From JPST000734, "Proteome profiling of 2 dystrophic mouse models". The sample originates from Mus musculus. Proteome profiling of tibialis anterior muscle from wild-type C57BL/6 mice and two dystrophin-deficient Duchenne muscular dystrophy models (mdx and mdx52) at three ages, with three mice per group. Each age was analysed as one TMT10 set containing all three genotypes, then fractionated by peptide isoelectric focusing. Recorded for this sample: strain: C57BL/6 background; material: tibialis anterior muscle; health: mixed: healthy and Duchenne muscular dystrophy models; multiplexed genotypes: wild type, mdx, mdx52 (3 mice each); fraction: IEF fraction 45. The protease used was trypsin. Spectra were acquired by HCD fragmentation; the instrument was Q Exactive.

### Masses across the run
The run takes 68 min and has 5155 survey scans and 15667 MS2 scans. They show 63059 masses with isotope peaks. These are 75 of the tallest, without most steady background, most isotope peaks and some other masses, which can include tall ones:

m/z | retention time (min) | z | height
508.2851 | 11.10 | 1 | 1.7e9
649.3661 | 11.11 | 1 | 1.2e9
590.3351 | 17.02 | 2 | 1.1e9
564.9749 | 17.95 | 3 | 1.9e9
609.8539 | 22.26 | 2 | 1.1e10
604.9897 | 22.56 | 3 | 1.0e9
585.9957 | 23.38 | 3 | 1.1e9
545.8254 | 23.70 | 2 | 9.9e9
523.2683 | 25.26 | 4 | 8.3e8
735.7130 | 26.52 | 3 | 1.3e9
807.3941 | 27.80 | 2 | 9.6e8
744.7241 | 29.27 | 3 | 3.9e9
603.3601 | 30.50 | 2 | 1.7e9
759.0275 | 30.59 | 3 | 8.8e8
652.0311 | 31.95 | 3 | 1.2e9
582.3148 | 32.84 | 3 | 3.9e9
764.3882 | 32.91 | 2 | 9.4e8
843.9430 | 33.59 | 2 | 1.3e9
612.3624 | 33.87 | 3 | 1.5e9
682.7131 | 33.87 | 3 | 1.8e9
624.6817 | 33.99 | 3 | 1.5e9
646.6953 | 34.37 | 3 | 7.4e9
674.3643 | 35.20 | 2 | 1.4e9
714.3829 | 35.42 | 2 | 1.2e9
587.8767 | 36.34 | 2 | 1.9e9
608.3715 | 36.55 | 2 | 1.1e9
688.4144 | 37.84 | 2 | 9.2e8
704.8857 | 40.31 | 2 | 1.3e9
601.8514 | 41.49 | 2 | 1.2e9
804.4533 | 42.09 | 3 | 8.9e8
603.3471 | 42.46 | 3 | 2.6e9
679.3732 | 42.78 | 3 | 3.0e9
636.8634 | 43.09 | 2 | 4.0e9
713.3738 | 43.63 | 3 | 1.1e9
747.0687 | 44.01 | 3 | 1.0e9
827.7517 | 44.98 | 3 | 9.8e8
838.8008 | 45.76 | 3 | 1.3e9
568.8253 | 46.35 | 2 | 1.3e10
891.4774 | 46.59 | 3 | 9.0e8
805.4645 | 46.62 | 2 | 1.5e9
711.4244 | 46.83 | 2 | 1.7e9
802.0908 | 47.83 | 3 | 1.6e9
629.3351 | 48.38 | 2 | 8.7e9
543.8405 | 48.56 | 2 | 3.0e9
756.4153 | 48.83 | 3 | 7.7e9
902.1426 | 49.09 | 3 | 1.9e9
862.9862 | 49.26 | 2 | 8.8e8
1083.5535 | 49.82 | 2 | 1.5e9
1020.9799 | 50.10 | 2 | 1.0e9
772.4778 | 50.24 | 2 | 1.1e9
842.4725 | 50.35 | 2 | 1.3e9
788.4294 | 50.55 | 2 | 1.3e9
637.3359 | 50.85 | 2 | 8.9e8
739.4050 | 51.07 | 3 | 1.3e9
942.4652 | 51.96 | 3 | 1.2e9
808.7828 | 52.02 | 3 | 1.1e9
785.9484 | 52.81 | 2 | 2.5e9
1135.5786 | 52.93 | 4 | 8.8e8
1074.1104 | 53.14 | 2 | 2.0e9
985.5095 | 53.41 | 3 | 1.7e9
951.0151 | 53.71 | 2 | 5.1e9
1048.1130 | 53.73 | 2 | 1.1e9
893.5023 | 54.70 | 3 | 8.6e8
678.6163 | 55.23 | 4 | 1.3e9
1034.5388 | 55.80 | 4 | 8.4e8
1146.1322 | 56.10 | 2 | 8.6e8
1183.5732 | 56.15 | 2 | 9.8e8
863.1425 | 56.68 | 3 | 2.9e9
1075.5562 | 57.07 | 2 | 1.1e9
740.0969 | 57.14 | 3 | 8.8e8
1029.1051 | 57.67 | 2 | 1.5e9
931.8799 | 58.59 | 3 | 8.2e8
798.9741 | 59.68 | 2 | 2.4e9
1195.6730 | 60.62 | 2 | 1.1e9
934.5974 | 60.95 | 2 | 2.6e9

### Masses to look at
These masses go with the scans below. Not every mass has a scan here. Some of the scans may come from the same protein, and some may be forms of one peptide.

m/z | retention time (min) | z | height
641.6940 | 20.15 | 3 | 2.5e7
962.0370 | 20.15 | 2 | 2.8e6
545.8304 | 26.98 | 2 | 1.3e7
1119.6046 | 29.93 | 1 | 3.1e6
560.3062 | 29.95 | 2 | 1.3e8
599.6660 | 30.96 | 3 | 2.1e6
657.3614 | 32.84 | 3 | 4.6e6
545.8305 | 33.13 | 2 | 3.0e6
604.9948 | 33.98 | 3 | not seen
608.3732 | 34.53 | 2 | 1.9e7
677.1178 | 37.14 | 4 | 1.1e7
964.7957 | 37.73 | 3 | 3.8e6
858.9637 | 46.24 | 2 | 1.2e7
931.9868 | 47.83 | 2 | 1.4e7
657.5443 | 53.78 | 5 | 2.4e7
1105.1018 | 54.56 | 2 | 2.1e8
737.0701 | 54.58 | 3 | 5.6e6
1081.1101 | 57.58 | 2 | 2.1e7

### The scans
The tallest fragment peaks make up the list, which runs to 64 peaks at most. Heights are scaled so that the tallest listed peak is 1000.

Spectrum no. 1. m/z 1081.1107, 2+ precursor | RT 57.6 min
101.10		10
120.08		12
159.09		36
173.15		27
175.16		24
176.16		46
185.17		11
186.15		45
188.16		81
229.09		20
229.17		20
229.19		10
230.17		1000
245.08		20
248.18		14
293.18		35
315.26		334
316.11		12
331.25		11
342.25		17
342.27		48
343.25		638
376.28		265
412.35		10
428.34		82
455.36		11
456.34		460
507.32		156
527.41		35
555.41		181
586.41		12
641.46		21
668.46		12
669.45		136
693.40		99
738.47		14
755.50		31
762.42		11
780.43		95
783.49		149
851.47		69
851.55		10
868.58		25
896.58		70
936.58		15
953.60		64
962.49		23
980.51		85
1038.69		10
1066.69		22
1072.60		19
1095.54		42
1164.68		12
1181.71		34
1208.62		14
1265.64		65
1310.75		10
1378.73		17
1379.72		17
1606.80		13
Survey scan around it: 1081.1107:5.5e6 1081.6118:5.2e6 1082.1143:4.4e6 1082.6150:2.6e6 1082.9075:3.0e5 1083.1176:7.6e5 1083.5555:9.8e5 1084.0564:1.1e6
Proposed sequence: (tmt)-IIVNNLGIDEASWMK(tmt)
Match confidence: 99%
Source protein: Ryanodine receptor 1 (Ryr1, E9PZQ0)
Peaks accounted for: 159.09 Imm-W | 229.09 internal NN | 230.17 whole tag | 245.08 internal DE | 315.26 a(1) | 316.11 internal DEA | 343.25 b(1) | 376.28 y(1) | 428.34 a(2) | 456.34 b(2) | 507.32 y(2) | 527.41 a(3) | 555.41 b(3) | 641.46 a(4) | 669.45 b(4) | 693.40 y(3) | 755.50 a(5) | 762.42 y(4)-18 | 780.43 y(4) | 783.49 b(5) | 851.47 y(5) | 868.58 a(6) | 896.58 b(6) | 936.58 b(7)-17 | 953.60 b(7) | 962.49 y(6)-18 | 980.51 y(6) | 1038.69 a(8) | 1066.69 b(8) | 1072.60 p-17^2+ | 1095.54 y(7) | 1164.68 b(9)-17 | 1181.71 b(9) | 1208.62 y(8) | 1265.64 y(9) | 1310.75 b(10) | 1378.73 y(10) | 1379.72 y(10) iso1 | 1606.80 y(12)

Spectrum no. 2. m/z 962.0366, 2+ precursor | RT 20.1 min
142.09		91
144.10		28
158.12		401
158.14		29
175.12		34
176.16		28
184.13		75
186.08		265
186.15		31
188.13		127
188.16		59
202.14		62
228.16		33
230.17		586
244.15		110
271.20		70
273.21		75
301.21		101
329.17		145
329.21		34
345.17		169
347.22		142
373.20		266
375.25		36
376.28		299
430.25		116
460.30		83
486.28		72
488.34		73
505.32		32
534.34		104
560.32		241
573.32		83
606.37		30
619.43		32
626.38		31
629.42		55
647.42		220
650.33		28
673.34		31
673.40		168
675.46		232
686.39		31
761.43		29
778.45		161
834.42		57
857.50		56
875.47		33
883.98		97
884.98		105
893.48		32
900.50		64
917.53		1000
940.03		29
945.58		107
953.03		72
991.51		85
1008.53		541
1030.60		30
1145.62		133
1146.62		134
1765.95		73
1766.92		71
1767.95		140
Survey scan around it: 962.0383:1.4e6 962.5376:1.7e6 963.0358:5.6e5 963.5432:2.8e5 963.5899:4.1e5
Proposed sequence: (tmt)-AENEK(tmt)DATTEK(tmt)
Match confidence: 99%
Source protein: Ryanodine receptor 1 (Ryr1, E9PZQ0)
Peaks accounted for: 230.17 whole tag | 273.21 a(1) | 301.21 b(1) | 376.28 y(1) | 430.25 b(2) | 505.32 y(2) | 573.32 b(6)^2+ | 606.37 y(3) | 673.34 b(4) | 761.43 y(5)-17 | 778.45 y(5) | 875.47 y(6)-18 | 893.48 y(6) | 953.03 p-18^2+ | 1030.60 b(5) | 1145.62 b(6) | 1146.62 b(6) iso1

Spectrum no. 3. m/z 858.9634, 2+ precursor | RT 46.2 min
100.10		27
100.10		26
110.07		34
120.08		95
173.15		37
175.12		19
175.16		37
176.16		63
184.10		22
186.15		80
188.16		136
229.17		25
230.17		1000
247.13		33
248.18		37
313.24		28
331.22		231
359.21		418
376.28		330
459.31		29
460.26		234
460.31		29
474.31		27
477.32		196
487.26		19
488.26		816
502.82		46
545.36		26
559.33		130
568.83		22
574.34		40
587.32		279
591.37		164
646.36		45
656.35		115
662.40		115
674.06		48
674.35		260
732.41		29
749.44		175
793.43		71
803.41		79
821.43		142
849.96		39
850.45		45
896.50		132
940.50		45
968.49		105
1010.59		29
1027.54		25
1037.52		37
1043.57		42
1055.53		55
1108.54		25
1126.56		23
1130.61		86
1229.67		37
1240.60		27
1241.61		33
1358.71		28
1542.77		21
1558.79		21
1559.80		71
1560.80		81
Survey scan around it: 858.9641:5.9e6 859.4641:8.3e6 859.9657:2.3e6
Proposed sequence: (tmt)-EEVSFFSANTK(tmt)
Match confidence: 99%
Source protein: Inactive phospholipase C-like protein 2 (Plcl2, Q8K394)
Peaks accounted for: 120.08 Imm-F | 230.17 whole tag | 331.22 a(1) | 359.21 b(1) | 376.28 y(1) | 459.31 y(2)-18 | 460.26 a(2) | 477.32 y(2) | 488.26 b(2) | 559.33 a(3) | 574.34 y(3)-17 | 587.32 b(3) | 591.37 y(3) | 646.36 a(4) | 656.35 b(4)-18 | 662.40 y(4) | 674.35 b(4) | 732.41 y(5)-17 | 749.44 y(5) | 793.43 a(5) | 803.41 b(5)-18 | 821.43 b(5) | 849.96 p-18^2+ | 850.45 p-17^2+ | 896.50 y(6) | 940.50 a(6) | 968.49 b(6) | 1037.52 b(7)-18 | 1043.57 y(7) | 1055.53 b(7) | 1108.54 b(8)-18 | 1126.56 b(8) | 1130.61 y(8) | 1229.67 y(9) | 1240.60 b(9) | 1241.61 b(9) iso1 | 1358.71 y(10)

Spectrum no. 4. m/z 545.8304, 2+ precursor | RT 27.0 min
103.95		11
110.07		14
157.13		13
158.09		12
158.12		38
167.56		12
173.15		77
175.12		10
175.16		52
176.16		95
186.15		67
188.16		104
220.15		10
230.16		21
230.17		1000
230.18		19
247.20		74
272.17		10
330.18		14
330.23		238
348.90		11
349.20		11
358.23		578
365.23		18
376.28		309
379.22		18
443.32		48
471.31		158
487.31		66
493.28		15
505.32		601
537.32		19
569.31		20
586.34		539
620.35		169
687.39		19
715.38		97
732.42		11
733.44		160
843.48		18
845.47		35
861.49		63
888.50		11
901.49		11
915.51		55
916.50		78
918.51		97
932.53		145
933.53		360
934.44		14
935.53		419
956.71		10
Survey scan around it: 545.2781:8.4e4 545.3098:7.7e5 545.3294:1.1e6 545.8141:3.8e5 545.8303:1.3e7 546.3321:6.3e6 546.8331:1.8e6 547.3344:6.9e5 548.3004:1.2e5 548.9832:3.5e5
Proposed sequence: (tmt)-QLAVFQR
Match confidence: 35%
Close rivals: (tmt)-QIAW(kyn)ALR (20%)
Fragments explained for the leading candidate: 158.09 y(1)-17 | 175.12 y(1) | 230.17 whole tag | 330.23 a(1) | 358.23 b(1) | 443.32 a(2) | 471.31 b(2) | 537.32 p-17^2+ | 620.35 y(5) | 733.44 y(6)

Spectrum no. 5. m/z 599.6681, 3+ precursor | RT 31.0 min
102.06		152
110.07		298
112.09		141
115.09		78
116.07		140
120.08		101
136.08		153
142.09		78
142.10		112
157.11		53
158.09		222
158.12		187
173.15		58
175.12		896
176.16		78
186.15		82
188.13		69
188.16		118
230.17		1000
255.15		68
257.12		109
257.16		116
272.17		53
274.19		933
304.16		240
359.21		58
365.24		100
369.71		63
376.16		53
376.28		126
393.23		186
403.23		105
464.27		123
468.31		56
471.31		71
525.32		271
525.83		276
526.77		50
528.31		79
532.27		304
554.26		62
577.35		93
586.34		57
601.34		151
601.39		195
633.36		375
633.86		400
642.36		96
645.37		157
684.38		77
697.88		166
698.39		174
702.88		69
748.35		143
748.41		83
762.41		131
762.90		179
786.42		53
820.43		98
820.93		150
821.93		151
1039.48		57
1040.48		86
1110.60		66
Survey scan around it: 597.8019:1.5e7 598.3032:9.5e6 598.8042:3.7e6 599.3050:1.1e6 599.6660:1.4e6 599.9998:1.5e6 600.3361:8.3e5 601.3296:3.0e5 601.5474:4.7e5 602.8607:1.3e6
Proposed sequence: (tmt)-YALK(tmt)DTDEEVR
Match confidence: 99%
Source protein: Ryanodine receptor 1 (Ryr1, E9PZQ0)
Peaks accounted for: 102.06 Imm-E | 112.09 Imm-R-17 | 136.08 Imm-Y | 157.11 y(1)-18 | 158.09 y(1)-17 | 175.12 y(1) | 230.17 whole tag | 257.16 y(2)-17 | 274.19 y(2) | 365.24 a(1) | 393.23 b(1) | 403.23 y(3) | 464.27 b(2) | 525.32 b(5)^2+ | 525.83 b(5)^2+ iso1 | 532.27 y(4) | 577.35 b(3) | 633.36 b(7)^2+ | 633.86 b(7)^2+ iso1 | 697.88 b(8)^2+ | 698.39 b(8)^2+ iso1 | 702.88 y(10)^2+ | 748.35 y(6) | 762.41 b(9)^2+ | 762.90 b(9)^2+ iso1

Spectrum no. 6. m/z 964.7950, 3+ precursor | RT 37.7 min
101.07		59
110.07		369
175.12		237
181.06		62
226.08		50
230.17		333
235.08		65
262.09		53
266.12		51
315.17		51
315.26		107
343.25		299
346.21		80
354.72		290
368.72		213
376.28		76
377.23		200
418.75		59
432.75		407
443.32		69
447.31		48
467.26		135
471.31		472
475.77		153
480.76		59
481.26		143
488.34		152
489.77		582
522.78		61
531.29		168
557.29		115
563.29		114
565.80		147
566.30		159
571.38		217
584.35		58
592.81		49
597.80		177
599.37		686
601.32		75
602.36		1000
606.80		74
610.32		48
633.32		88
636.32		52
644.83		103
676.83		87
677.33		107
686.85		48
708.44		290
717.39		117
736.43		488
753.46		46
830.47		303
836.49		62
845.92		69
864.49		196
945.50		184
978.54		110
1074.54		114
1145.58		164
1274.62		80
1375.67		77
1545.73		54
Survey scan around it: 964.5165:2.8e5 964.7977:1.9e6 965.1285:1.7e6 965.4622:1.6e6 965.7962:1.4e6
Proposed sequence: (tmt)-LQQHQNM(ox)SASM(ox)TEAEDLDGGSLLR
Match confidence: 99%
Source protein: Exocyst complex component 1 (Exoc1, Q8R3S6)
Peaks accounted for: 101.07 Imm-Q | 110.07 Imm-H | 175.12 y(1) | 230.17 whole tag | 235.08 internal M(ox)S | 262.09 internal NM(ox) | 266.12 internal QH | 315.17 internal GGSL | 315.26 a(1) | 343.25 b(1) | 368.72 b(4)^2+ | 432.75 b(5)^2+ | 443.32 a(2) | 471.31 b(2) | 480.76 b(6)-18^2+ | 481.26 b(6)-17^2+ | 489.77 b(6)^2+ | 563.29 b(7)^2+ | 571.38 a(3) | 584.35 y(6)-18 | 597.80 b(8)-18^2+ | 599.37 b(3) | 602.36 y(6) | 606.80 b(8)^2+ | 633.32 b(9)-18^2+ | 676.83 b(10)-18^2+ | 677.33 b(10)-18^2+ iso1 | 708.44 a(4) | 717.39 y(7) | 736.43 b(4) | 830.47 y(8) | 836.49 a(5) | 864.49 b(5) | 945.50 y(9) | 978.54 b(6) | 1074.54 y(10) | 1145.58 y(11) | 1274.62 y(12) | 1375.67 y(13) | 1545.73 y(15)-64

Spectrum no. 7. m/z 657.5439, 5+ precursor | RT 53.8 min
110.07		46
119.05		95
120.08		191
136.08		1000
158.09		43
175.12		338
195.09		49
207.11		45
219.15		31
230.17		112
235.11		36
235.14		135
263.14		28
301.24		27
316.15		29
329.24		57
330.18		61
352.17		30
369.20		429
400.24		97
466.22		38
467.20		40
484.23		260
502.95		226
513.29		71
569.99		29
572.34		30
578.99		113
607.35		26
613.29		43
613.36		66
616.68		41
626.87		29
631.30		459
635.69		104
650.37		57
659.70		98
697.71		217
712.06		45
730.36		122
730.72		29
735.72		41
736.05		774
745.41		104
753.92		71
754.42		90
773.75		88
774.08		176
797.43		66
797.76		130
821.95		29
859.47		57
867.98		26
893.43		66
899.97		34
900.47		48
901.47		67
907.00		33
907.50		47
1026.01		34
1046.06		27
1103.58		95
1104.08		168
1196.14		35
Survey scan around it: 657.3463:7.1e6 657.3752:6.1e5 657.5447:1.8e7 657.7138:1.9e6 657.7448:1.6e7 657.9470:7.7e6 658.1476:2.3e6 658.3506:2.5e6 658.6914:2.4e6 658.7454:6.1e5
Proposed sequence: (tmt)-VGWARPELRPDVELGADDLAYVFN(deam)GHR picked at isotope +1
Match confidence: 90%
Source protein: Ryanodine receptor 1 (Ryr1, E9PZQ0)
Peaks accounted for: 110.07 Imm-H | 120.08 Imm-F | 136.08 Imm-Y | 158.09 y(1)-17 | 175.12 y(1) | 195.09 internal GH | 207.11 internal AY-28 | 230.17 whole tag | 235.11 internal AY | 235.14 internal YV-28 | 263.14 internal YV | 301.24 a(1) | 316.15 y(5)^2+ | 329.24 b(1) | 352.17 y(3)-17 | 369.20 y(3) | 400.24 b(5)^2+ | 466.22 y(4)-18 | 467.20 y(4)-17 | 484.23 y(4) | 502.95 b(11)^3+ | 513.29 b(7)^2+ | 572.34 b(3) | 578.99 b(13)^3+ | 616.68 b(14)^3+ | 631.30 y(5) | 635.69 b(15)^3+ | 697.71 b(17)^3+ | 730.36 y(6) | 736.05 b(18)^3+ | 745.41 b(11)-17^2+ | 753.92 b(11)^2+ | 754.42 b(11)^2+ iso1 | 773.75 b(19)^3+ | 774.08 b(19)^3+ iso1 | 797.43 b(20)^3+ | 797.76 b(20)^3+ iso1 | 859.47 b(13)-17^2+ | 867.98 b(13)^2+ | 893.43 y(7) | 1046.06 b(17)^2+ | 1103.58 b(18)^2+ | 1104.08 b(18)^2+ iso1

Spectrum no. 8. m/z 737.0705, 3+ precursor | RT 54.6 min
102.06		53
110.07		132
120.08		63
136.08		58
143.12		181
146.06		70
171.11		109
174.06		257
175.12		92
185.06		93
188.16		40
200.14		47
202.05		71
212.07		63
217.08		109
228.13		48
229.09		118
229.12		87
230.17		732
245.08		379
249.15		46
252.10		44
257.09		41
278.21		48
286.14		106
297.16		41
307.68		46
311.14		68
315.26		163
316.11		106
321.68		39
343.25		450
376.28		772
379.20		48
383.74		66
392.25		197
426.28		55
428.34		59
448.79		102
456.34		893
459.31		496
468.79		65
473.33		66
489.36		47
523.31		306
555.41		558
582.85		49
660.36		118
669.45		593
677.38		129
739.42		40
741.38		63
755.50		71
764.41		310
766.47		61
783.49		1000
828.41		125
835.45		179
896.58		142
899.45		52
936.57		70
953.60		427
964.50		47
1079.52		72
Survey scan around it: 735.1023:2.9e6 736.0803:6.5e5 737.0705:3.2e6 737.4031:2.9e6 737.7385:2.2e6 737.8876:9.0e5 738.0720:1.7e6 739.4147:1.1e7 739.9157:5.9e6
Relative to scan 1, this peptide measures about 47.98 Da heavier. Recurring here: scan 1's b(1), b(2), b(3), b(4), b(5), b(6), b(7) and y(1). Moved by the same mass: scan 1's y(3) to 741.38, y(4) to 828.41, y(5) to 899.45.
Proposed sequence: (tmt)-IIVNNLGIDEASW(diox)M(ox)K(tmt)
Match confidence: 90%
Source protein: Ryanodine receptor 1 (Ryr1, E9PZQ0)
Peaks accounted for: 102.06 Imm-E | 143.12 internal LG-28 | 171.11 internal LG | 200.14 internal NL-28 | 217.08 internal DE-28 | 228.13 internal NL | 229.09 internal NN | 229.12 internal ID | 230.17 whole tag | 245.08 internal DE | 286.14 internal GID | 315.26 a(1) | 316.11 internal DEA | 343.25 b(1) | 376.28 y(1) | 428.34 a(2) | 456.34 b(2) | 459.31 y(2)-64 | 523.31 y(2) | 555.41 b(3) | 669.45 b(4) | 677.38 y(3)-64 | 741.38 y(3) | 755.50 a(5) | 764.41 y(4)-64 | 766.47 b(5)-17 | 783.49 b(5) | 828.41 y(4) | 835.45 y(5)-64 | 896.58 b(6) | 899.45 y(5) | 936.57 b(7)-17 | 953.60 b(7) | 964.50 y(6)-64 | 1079.52 y(7)-64

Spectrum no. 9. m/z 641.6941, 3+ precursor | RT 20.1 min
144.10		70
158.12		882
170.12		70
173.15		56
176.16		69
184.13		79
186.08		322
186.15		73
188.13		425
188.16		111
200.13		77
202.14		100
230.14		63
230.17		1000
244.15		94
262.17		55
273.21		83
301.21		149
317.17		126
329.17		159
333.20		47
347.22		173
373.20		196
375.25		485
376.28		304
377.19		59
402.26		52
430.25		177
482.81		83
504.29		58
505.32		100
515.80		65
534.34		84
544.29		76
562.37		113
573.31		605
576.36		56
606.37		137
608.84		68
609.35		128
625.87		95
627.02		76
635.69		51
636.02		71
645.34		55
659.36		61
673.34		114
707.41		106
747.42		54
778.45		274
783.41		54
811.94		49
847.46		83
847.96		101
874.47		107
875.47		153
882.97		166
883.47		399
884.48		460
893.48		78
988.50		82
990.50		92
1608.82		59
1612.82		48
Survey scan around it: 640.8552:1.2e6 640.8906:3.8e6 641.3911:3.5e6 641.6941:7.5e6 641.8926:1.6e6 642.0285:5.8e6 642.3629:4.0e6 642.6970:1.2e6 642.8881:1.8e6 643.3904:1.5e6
The same neutral mass as scan 2, in a different charge state and at about the same time. Recurring here: that scan's b(2), b(4), b(6)^2+, y(1), y(2), y(3), y(5) and y(6).
Proposed sequence: (tmt)-AENEK(tmt)DATTEK(tmt)
Match confidence: 99%
Source protein: Ryanodine receptor 1 (Ryr1, E9PZQ0)
Peaks accounted for: 230.17 whole tag | 273.21 a(1) | 301.21 b(1) | 376.28 y(1) | 402.26 a(2) | 430.25 b(2) | 505.32 y(2) | 515.80 b(5)^2+ | 544.29 b(3) | 573.31 b(6)^2+ | 606.37 y(3) | 625.87 y(7)^2+ | 635.69 p-18^3+ | 636.02 p-17^3+ | 645.34 a(4) | 659.36 b(8)^2+ | 673.34 b(4) | 707.41 y(4) | 747.42 y(9)^2+ | 778.45 y(5) | 811.94 y(10)^2+ | 875.47 y(6)-18 | 893.48 y(6)

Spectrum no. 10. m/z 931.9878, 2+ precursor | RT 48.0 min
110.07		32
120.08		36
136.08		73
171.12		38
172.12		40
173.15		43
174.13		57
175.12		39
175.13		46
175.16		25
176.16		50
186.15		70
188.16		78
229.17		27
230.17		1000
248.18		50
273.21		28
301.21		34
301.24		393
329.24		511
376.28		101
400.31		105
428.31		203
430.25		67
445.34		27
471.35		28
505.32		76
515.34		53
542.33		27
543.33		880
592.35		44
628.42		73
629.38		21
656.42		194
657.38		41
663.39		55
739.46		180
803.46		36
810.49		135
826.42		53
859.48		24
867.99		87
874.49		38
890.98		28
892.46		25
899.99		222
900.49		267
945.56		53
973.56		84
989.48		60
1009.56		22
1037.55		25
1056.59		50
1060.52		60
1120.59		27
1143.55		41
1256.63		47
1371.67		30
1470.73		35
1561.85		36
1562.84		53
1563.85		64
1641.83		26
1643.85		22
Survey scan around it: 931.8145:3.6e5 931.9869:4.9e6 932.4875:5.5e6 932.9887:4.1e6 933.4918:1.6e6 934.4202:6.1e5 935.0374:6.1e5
Proposed sequence: (tmt)-VVDLM(ox)AYM(diox)ASK(tmt)E
Match confidence: 90%
Source protein: Glyceraldehyde-3-phosphate dehydrogenase (Gapdh, P16858)
Peaks accounted for: 136.08 Imm-Y | 230.17 whole tag | 301.24 a(1) | 329.24 b(1) | 400.31 a(2) | 428.31 b(2) | 505.32 y(2) | 515.34 a(3) | 543.33 b(3) | 592.35 y(3) | 628.42 a(4) | 656.42 b(4) | 663.39 y(4) | 739.46 b(5)-64 | 803.46 b(5) | 810.49 b(6)-64 | 826.42 y(5) | 874.49 b(6) | 899.99 p-64^2+ | 900.49 p-64^2+ iso1 | 973.56 b(7)-64 | 989.48 y(6) | 1009.56 a(7) | 1037.55 b(7) | 1060.52 y(7) | 1143.55 y(8)-64 | 1256.63 y(9)-64 | 1371.67 y(10)-64 | 1470.73 y(11)-64

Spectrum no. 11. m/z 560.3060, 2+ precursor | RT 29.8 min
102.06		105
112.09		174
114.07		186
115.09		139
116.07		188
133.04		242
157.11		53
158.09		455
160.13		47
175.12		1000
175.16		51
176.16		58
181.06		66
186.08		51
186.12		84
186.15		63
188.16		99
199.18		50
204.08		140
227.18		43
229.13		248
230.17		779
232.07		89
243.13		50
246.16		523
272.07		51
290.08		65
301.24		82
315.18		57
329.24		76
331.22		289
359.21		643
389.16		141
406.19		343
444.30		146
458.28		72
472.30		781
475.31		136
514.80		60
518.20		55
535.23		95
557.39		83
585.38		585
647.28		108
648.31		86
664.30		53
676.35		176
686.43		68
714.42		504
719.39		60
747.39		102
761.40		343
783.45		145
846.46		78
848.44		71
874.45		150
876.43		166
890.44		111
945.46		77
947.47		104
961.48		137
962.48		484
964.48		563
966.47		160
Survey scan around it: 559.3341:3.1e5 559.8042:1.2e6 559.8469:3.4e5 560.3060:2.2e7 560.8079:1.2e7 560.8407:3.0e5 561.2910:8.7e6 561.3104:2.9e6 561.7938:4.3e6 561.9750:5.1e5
Proposed sequence: (tmt)-ELIEC(cam)AR
Match confidence: 99%
Source protein: Talin-1 (Tln1, P26039) (or a close relative)
Peaks accounted for: 102.06 Imm-E | 112.09 Imm-R-17 | 133.04 Imm-C(cam) | 157.11 y(1)-18 | 158.09 y(1)-17 | 175.12 y(1) | 199.18 internal LI-28 | 204.08 internal C(cam)A-28 | 227.18 internal LI | 229.13 y(2)-17 | 230.17 whole tag | 232.07 internal C(cam)A | 243.13 internal IE | 246.16 y(2) | 272.07 internal EC(cam)-18 | 290.08 internal EC(cam) | 331.22 a(1) | 359.21 b(1) | 389.16 y(3)-17 | 406.19 y(3) | 444.30 a(2) | 472.30 b(2) | 518.20 y(4)-17 | 535.23 y(4) | 557.39 a(3) | 585.38 b(3) | 648.31 y(5) | 686.43 a(4) | 714.42 b(4) | 761.40 y(6) | 846.46 a(5) | 874.45 b(5)

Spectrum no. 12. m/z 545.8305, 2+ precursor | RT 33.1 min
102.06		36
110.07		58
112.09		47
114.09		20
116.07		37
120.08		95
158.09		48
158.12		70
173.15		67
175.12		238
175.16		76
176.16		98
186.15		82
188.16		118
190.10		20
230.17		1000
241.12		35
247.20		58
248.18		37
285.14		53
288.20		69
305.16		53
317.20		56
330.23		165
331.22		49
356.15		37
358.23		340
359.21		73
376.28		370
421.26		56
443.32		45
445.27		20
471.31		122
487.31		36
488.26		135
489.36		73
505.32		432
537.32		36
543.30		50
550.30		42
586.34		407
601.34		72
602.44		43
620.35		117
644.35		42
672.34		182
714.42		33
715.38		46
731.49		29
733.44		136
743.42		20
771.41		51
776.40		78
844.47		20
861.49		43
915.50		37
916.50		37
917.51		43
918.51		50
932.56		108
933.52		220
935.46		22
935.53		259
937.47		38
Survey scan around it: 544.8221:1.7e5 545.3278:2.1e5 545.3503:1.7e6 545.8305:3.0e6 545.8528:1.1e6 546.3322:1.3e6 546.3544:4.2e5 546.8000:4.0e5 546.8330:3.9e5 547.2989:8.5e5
Proposed sequence: (tmt)-QIAW(kyn)ALR
Match confidence: 50%
Close rivals: (tmt)-QLAVFQR (35%)
Source protein: Exocyst complex component 1 (Exoc1, Q8R3S6), if the peptide is right
Fragments explained for the leading candidate: 112.09 Imm-R-17 | 158.09 y(1)-17 | 175.12 y(1) | 230.17 whole tag | 288.20 y(2) | 330.23 a(1) | 358.23 b(1) | 443.32 a(2) | 471.31 b(2) | 537.32 p-17^2+ | 620.35 y(5) | 733.44 y(6)

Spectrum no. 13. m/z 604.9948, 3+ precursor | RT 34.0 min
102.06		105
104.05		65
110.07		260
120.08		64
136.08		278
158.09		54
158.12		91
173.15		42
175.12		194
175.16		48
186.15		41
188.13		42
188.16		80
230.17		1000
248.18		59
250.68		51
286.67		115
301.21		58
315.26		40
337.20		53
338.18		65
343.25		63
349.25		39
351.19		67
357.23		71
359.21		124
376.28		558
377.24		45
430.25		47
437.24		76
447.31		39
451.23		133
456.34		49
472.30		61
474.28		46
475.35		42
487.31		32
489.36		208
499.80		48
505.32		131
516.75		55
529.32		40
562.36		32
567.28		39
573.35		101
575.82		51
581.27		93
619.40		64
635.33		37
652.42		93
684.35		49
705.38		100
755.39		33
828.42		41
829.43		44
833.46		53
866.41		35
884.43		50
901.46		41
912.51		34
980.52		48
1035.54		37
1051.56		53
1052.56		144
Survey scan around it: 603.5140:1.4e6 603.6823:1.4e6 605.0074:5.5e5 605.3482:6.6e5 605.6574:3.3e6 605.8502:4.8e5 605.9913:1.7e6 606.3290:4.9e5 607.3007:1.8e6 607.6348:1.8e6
Proposed sequence: (tmt)-ARDEAEMEYLK(tmt)
Match confidence: 90%
Source protein: Merlin (Nf2, P46662)
Peaks accounted for: 102.06 Imm-E | 104.05 Imm-M | 136.08 Imm-Y | 230.17 whole tag | 286.67 b(3)^2+ | 301.21 b(1) | 351.19 b(4)^2+ | 376.28 y(1) | 451.23 b(6)^2+ | 489.36 y(2) | 516.75 b(7)^2+ | 581.27 b(8)^2+ | 652.42 y(3) | 684.35 b(4)-17 | 755.39 b(5)-17 | 884.43 b(6)-17 | 901.46 b(6) | 912.51 y(5)

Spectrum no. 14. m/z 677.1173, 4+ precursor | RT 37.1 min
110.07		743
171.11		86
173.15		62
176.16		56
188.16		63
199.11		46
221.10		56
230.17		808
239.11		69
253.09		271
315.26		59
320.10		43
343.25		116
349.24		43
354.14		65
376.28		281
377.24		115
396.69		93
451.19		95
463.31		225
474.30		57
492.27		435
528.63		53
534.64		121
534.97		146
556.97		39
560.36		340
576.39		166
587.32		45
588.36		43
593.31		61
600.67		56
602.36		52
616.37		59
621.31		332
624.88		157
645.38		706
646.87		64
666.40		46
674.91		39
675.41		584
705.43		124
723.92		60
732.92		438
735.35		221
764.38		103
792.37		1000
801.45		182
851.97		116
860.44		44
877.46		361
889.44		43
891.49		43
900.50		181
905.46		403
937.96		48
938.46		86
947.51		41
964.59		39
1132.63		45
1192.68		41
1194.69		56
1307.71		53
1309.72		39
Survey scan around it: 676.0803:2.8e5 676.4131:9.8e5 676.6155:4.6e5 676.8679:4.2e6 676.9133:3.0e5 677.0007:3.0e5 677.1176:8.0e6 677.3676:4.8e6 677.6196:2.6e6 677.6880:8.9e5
Proposed sequence: (tmt)-FDENGLPTHDTEGK(tmt)ELSK(tmt) picked at isotope +1
Match confidence: 99%
Source protein: Cysteine--tRNA ligase, cytoplasmic (Cars1, Q9ER72)
Peaks accounted for: 110.07 Imm-H | 171.11 internal GL | 199.11 internal PT | 221.10 internal TH-18 | 230.17 whole tag | 239.11 internal TH | 253.09 internal HD | 349.24 a(1) | 354.14 internal THD | 376.28 y(1) | 377.24 b(1) | 451.19 internal PTHD | 463.31 y(2) | 492.27 b(2) | 534.64 y(10)^3+ | 534.97 y(10)^3+ iso1 | 560.36 y(6)^2+ | 576.39 y(3) | 593.31 a(3) | 600.67 y(12)^3+ | 616.37 y(7)-17^2+ | 621.31 b(3) | 624.88 y(7)^2+ | 645.38 internal TEGK(tmt) | 666.40 y(8)-18^2+ | 675.41 y(8)^2+ | 705.43 y(4) | 723.92 y(9)-18^2+ | 732.92 y(9)^2+ | 735.35 b(4) | 764.38 a(5) | 792.37 b(5) | 801.45 y(10)^2+ | 851.97 y(11)^2+ | 877.46 a(6) | 891.49 y(12)-18^2+ | 900.50 y(12)^2+ | 905.46 b(6)

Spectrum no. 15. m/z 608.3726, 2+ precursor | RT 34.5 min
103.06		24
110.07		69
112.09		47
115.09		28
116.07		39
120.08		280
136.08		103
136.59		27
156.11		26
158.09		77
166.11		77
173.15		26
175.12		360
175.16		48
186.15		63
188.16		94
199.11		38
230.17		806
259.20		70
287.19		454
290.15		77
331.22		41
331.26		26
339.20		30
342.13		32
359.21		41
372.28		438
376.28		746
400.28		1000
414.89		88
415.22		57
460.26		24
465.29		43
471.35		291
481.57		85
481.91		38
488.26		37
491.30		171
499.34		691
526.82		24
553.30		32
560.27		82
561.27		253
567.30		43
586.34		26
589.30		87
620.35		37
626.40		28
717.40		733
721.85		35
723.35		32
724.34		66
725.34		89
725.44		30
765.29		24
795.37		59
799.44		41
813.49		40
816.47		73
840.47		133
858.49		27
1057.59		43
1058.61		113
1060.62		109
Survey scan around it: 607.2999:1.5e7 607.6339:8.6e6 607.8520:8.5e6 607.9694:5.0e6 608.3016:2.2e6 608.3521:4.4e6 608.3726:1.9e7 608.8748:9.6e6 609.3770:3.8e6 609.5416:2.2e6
Proposed sequence: (tmt)-GLVPEDK(tmt)
Match confidence: 99%
Source protein: Ubiquitin domain-containing protein UBFD1 (Ubfd1, Q78JW9)
Peaks accounted for: 230.17 whole tag | 259.20 a(1) | 287.19 b(1) | 342.13 internal PED | 372.28 a(2) | 376.28 y(1) | 400.28 b(2) | 471.35 a(3) | 491.30 y(2) | 499.34 b(3) | 620.35 y(3) | 717.40 y(4) | 725.44 b(5) | 799.44 y(5)-17 | 816.47 y(5) | 840.47 b(6)

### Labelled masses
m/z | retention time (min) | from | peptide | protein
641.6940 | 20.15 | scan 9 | (tmt)-AENEK(tmt)DATTEK(tmt) | Ryr1
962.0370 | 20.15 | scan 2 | (tmt)-AENEK(tmt)DATTEK(tmt) | Ryr1
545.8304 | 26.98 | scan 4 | (tmt)-QLAVFQR (only a guess) | -
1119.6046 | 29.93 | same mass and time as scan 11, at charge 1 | (tmt)-ELIEC(cam)AR | Tln1 (or a close relative)
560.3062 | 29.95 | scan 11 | (tmt)-ELIEC(cam)AR | Tln1 (or a close relative)
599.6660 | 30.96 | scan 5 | (tmt)-YALK(tmt)DTDEEVR | Ryr1
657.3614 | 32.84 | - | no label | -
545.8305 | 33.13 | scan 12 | (tmt)-QIAW(kyn)ALR (uncertain) | Exoc1, if the peptide is right
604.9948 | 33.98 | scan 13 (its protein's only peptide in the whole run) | (tmt)-ARDEAEMEYLK(tmt) | Nf2 (rests on one peptide)
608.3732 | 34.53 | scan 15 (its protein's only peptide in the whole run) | (tmt)-GLVPEDK(tmt) | Ubfd1 (rests on one peptide)
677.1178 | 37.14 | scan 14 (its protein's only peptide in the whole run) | (tmt)-FDENGLPTHDTEGK(tmt)ELSK(tmt) picked at isotope +1 | Cars1 (rests on one peptide)
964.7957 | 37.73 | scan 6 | (tmt)-LQQHQNM(ox)SASM(ox)TEAEDLDGGSLLR | Exoc1
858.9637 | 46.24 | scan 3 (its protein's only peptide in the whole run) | (tmt)-EEVSFFSANTK(tmt) | Plcl2 (rests on one peptide)
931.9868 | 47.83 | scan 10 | (tmt)-VVDLM(ox)AYM(diox)ASK(tmt)E | Gapdh
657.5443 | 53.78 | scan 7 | (tmt)-VGWARPELRPDVELGADDLAYVFN(deam)GHR picked at isotope +1 | Ryr1
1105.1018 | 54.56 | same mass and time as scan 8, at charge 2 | (tmt)-IIVNNLGIDEASW(diox)M(ox)K(tmt) | Ryr1
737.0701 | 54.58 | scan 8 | (tmt)-IIVNNLGIDEASW(diox)M(ox)K(tmt) | Ryr1
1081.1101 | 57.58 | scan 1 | (tmt)-IIVNNLGIDEASWMK(tmt) | Ryr1

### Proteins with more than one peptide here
- Scans 1, 2, 5, 7, 8 and 9: 4 peptides of Ryanodine receptor 1 (Ryr1, E9PZQ0). These scans cover residues 1103-1129, 1374-1384, 3323-3337 and 3541-3551 of its 5035 residues.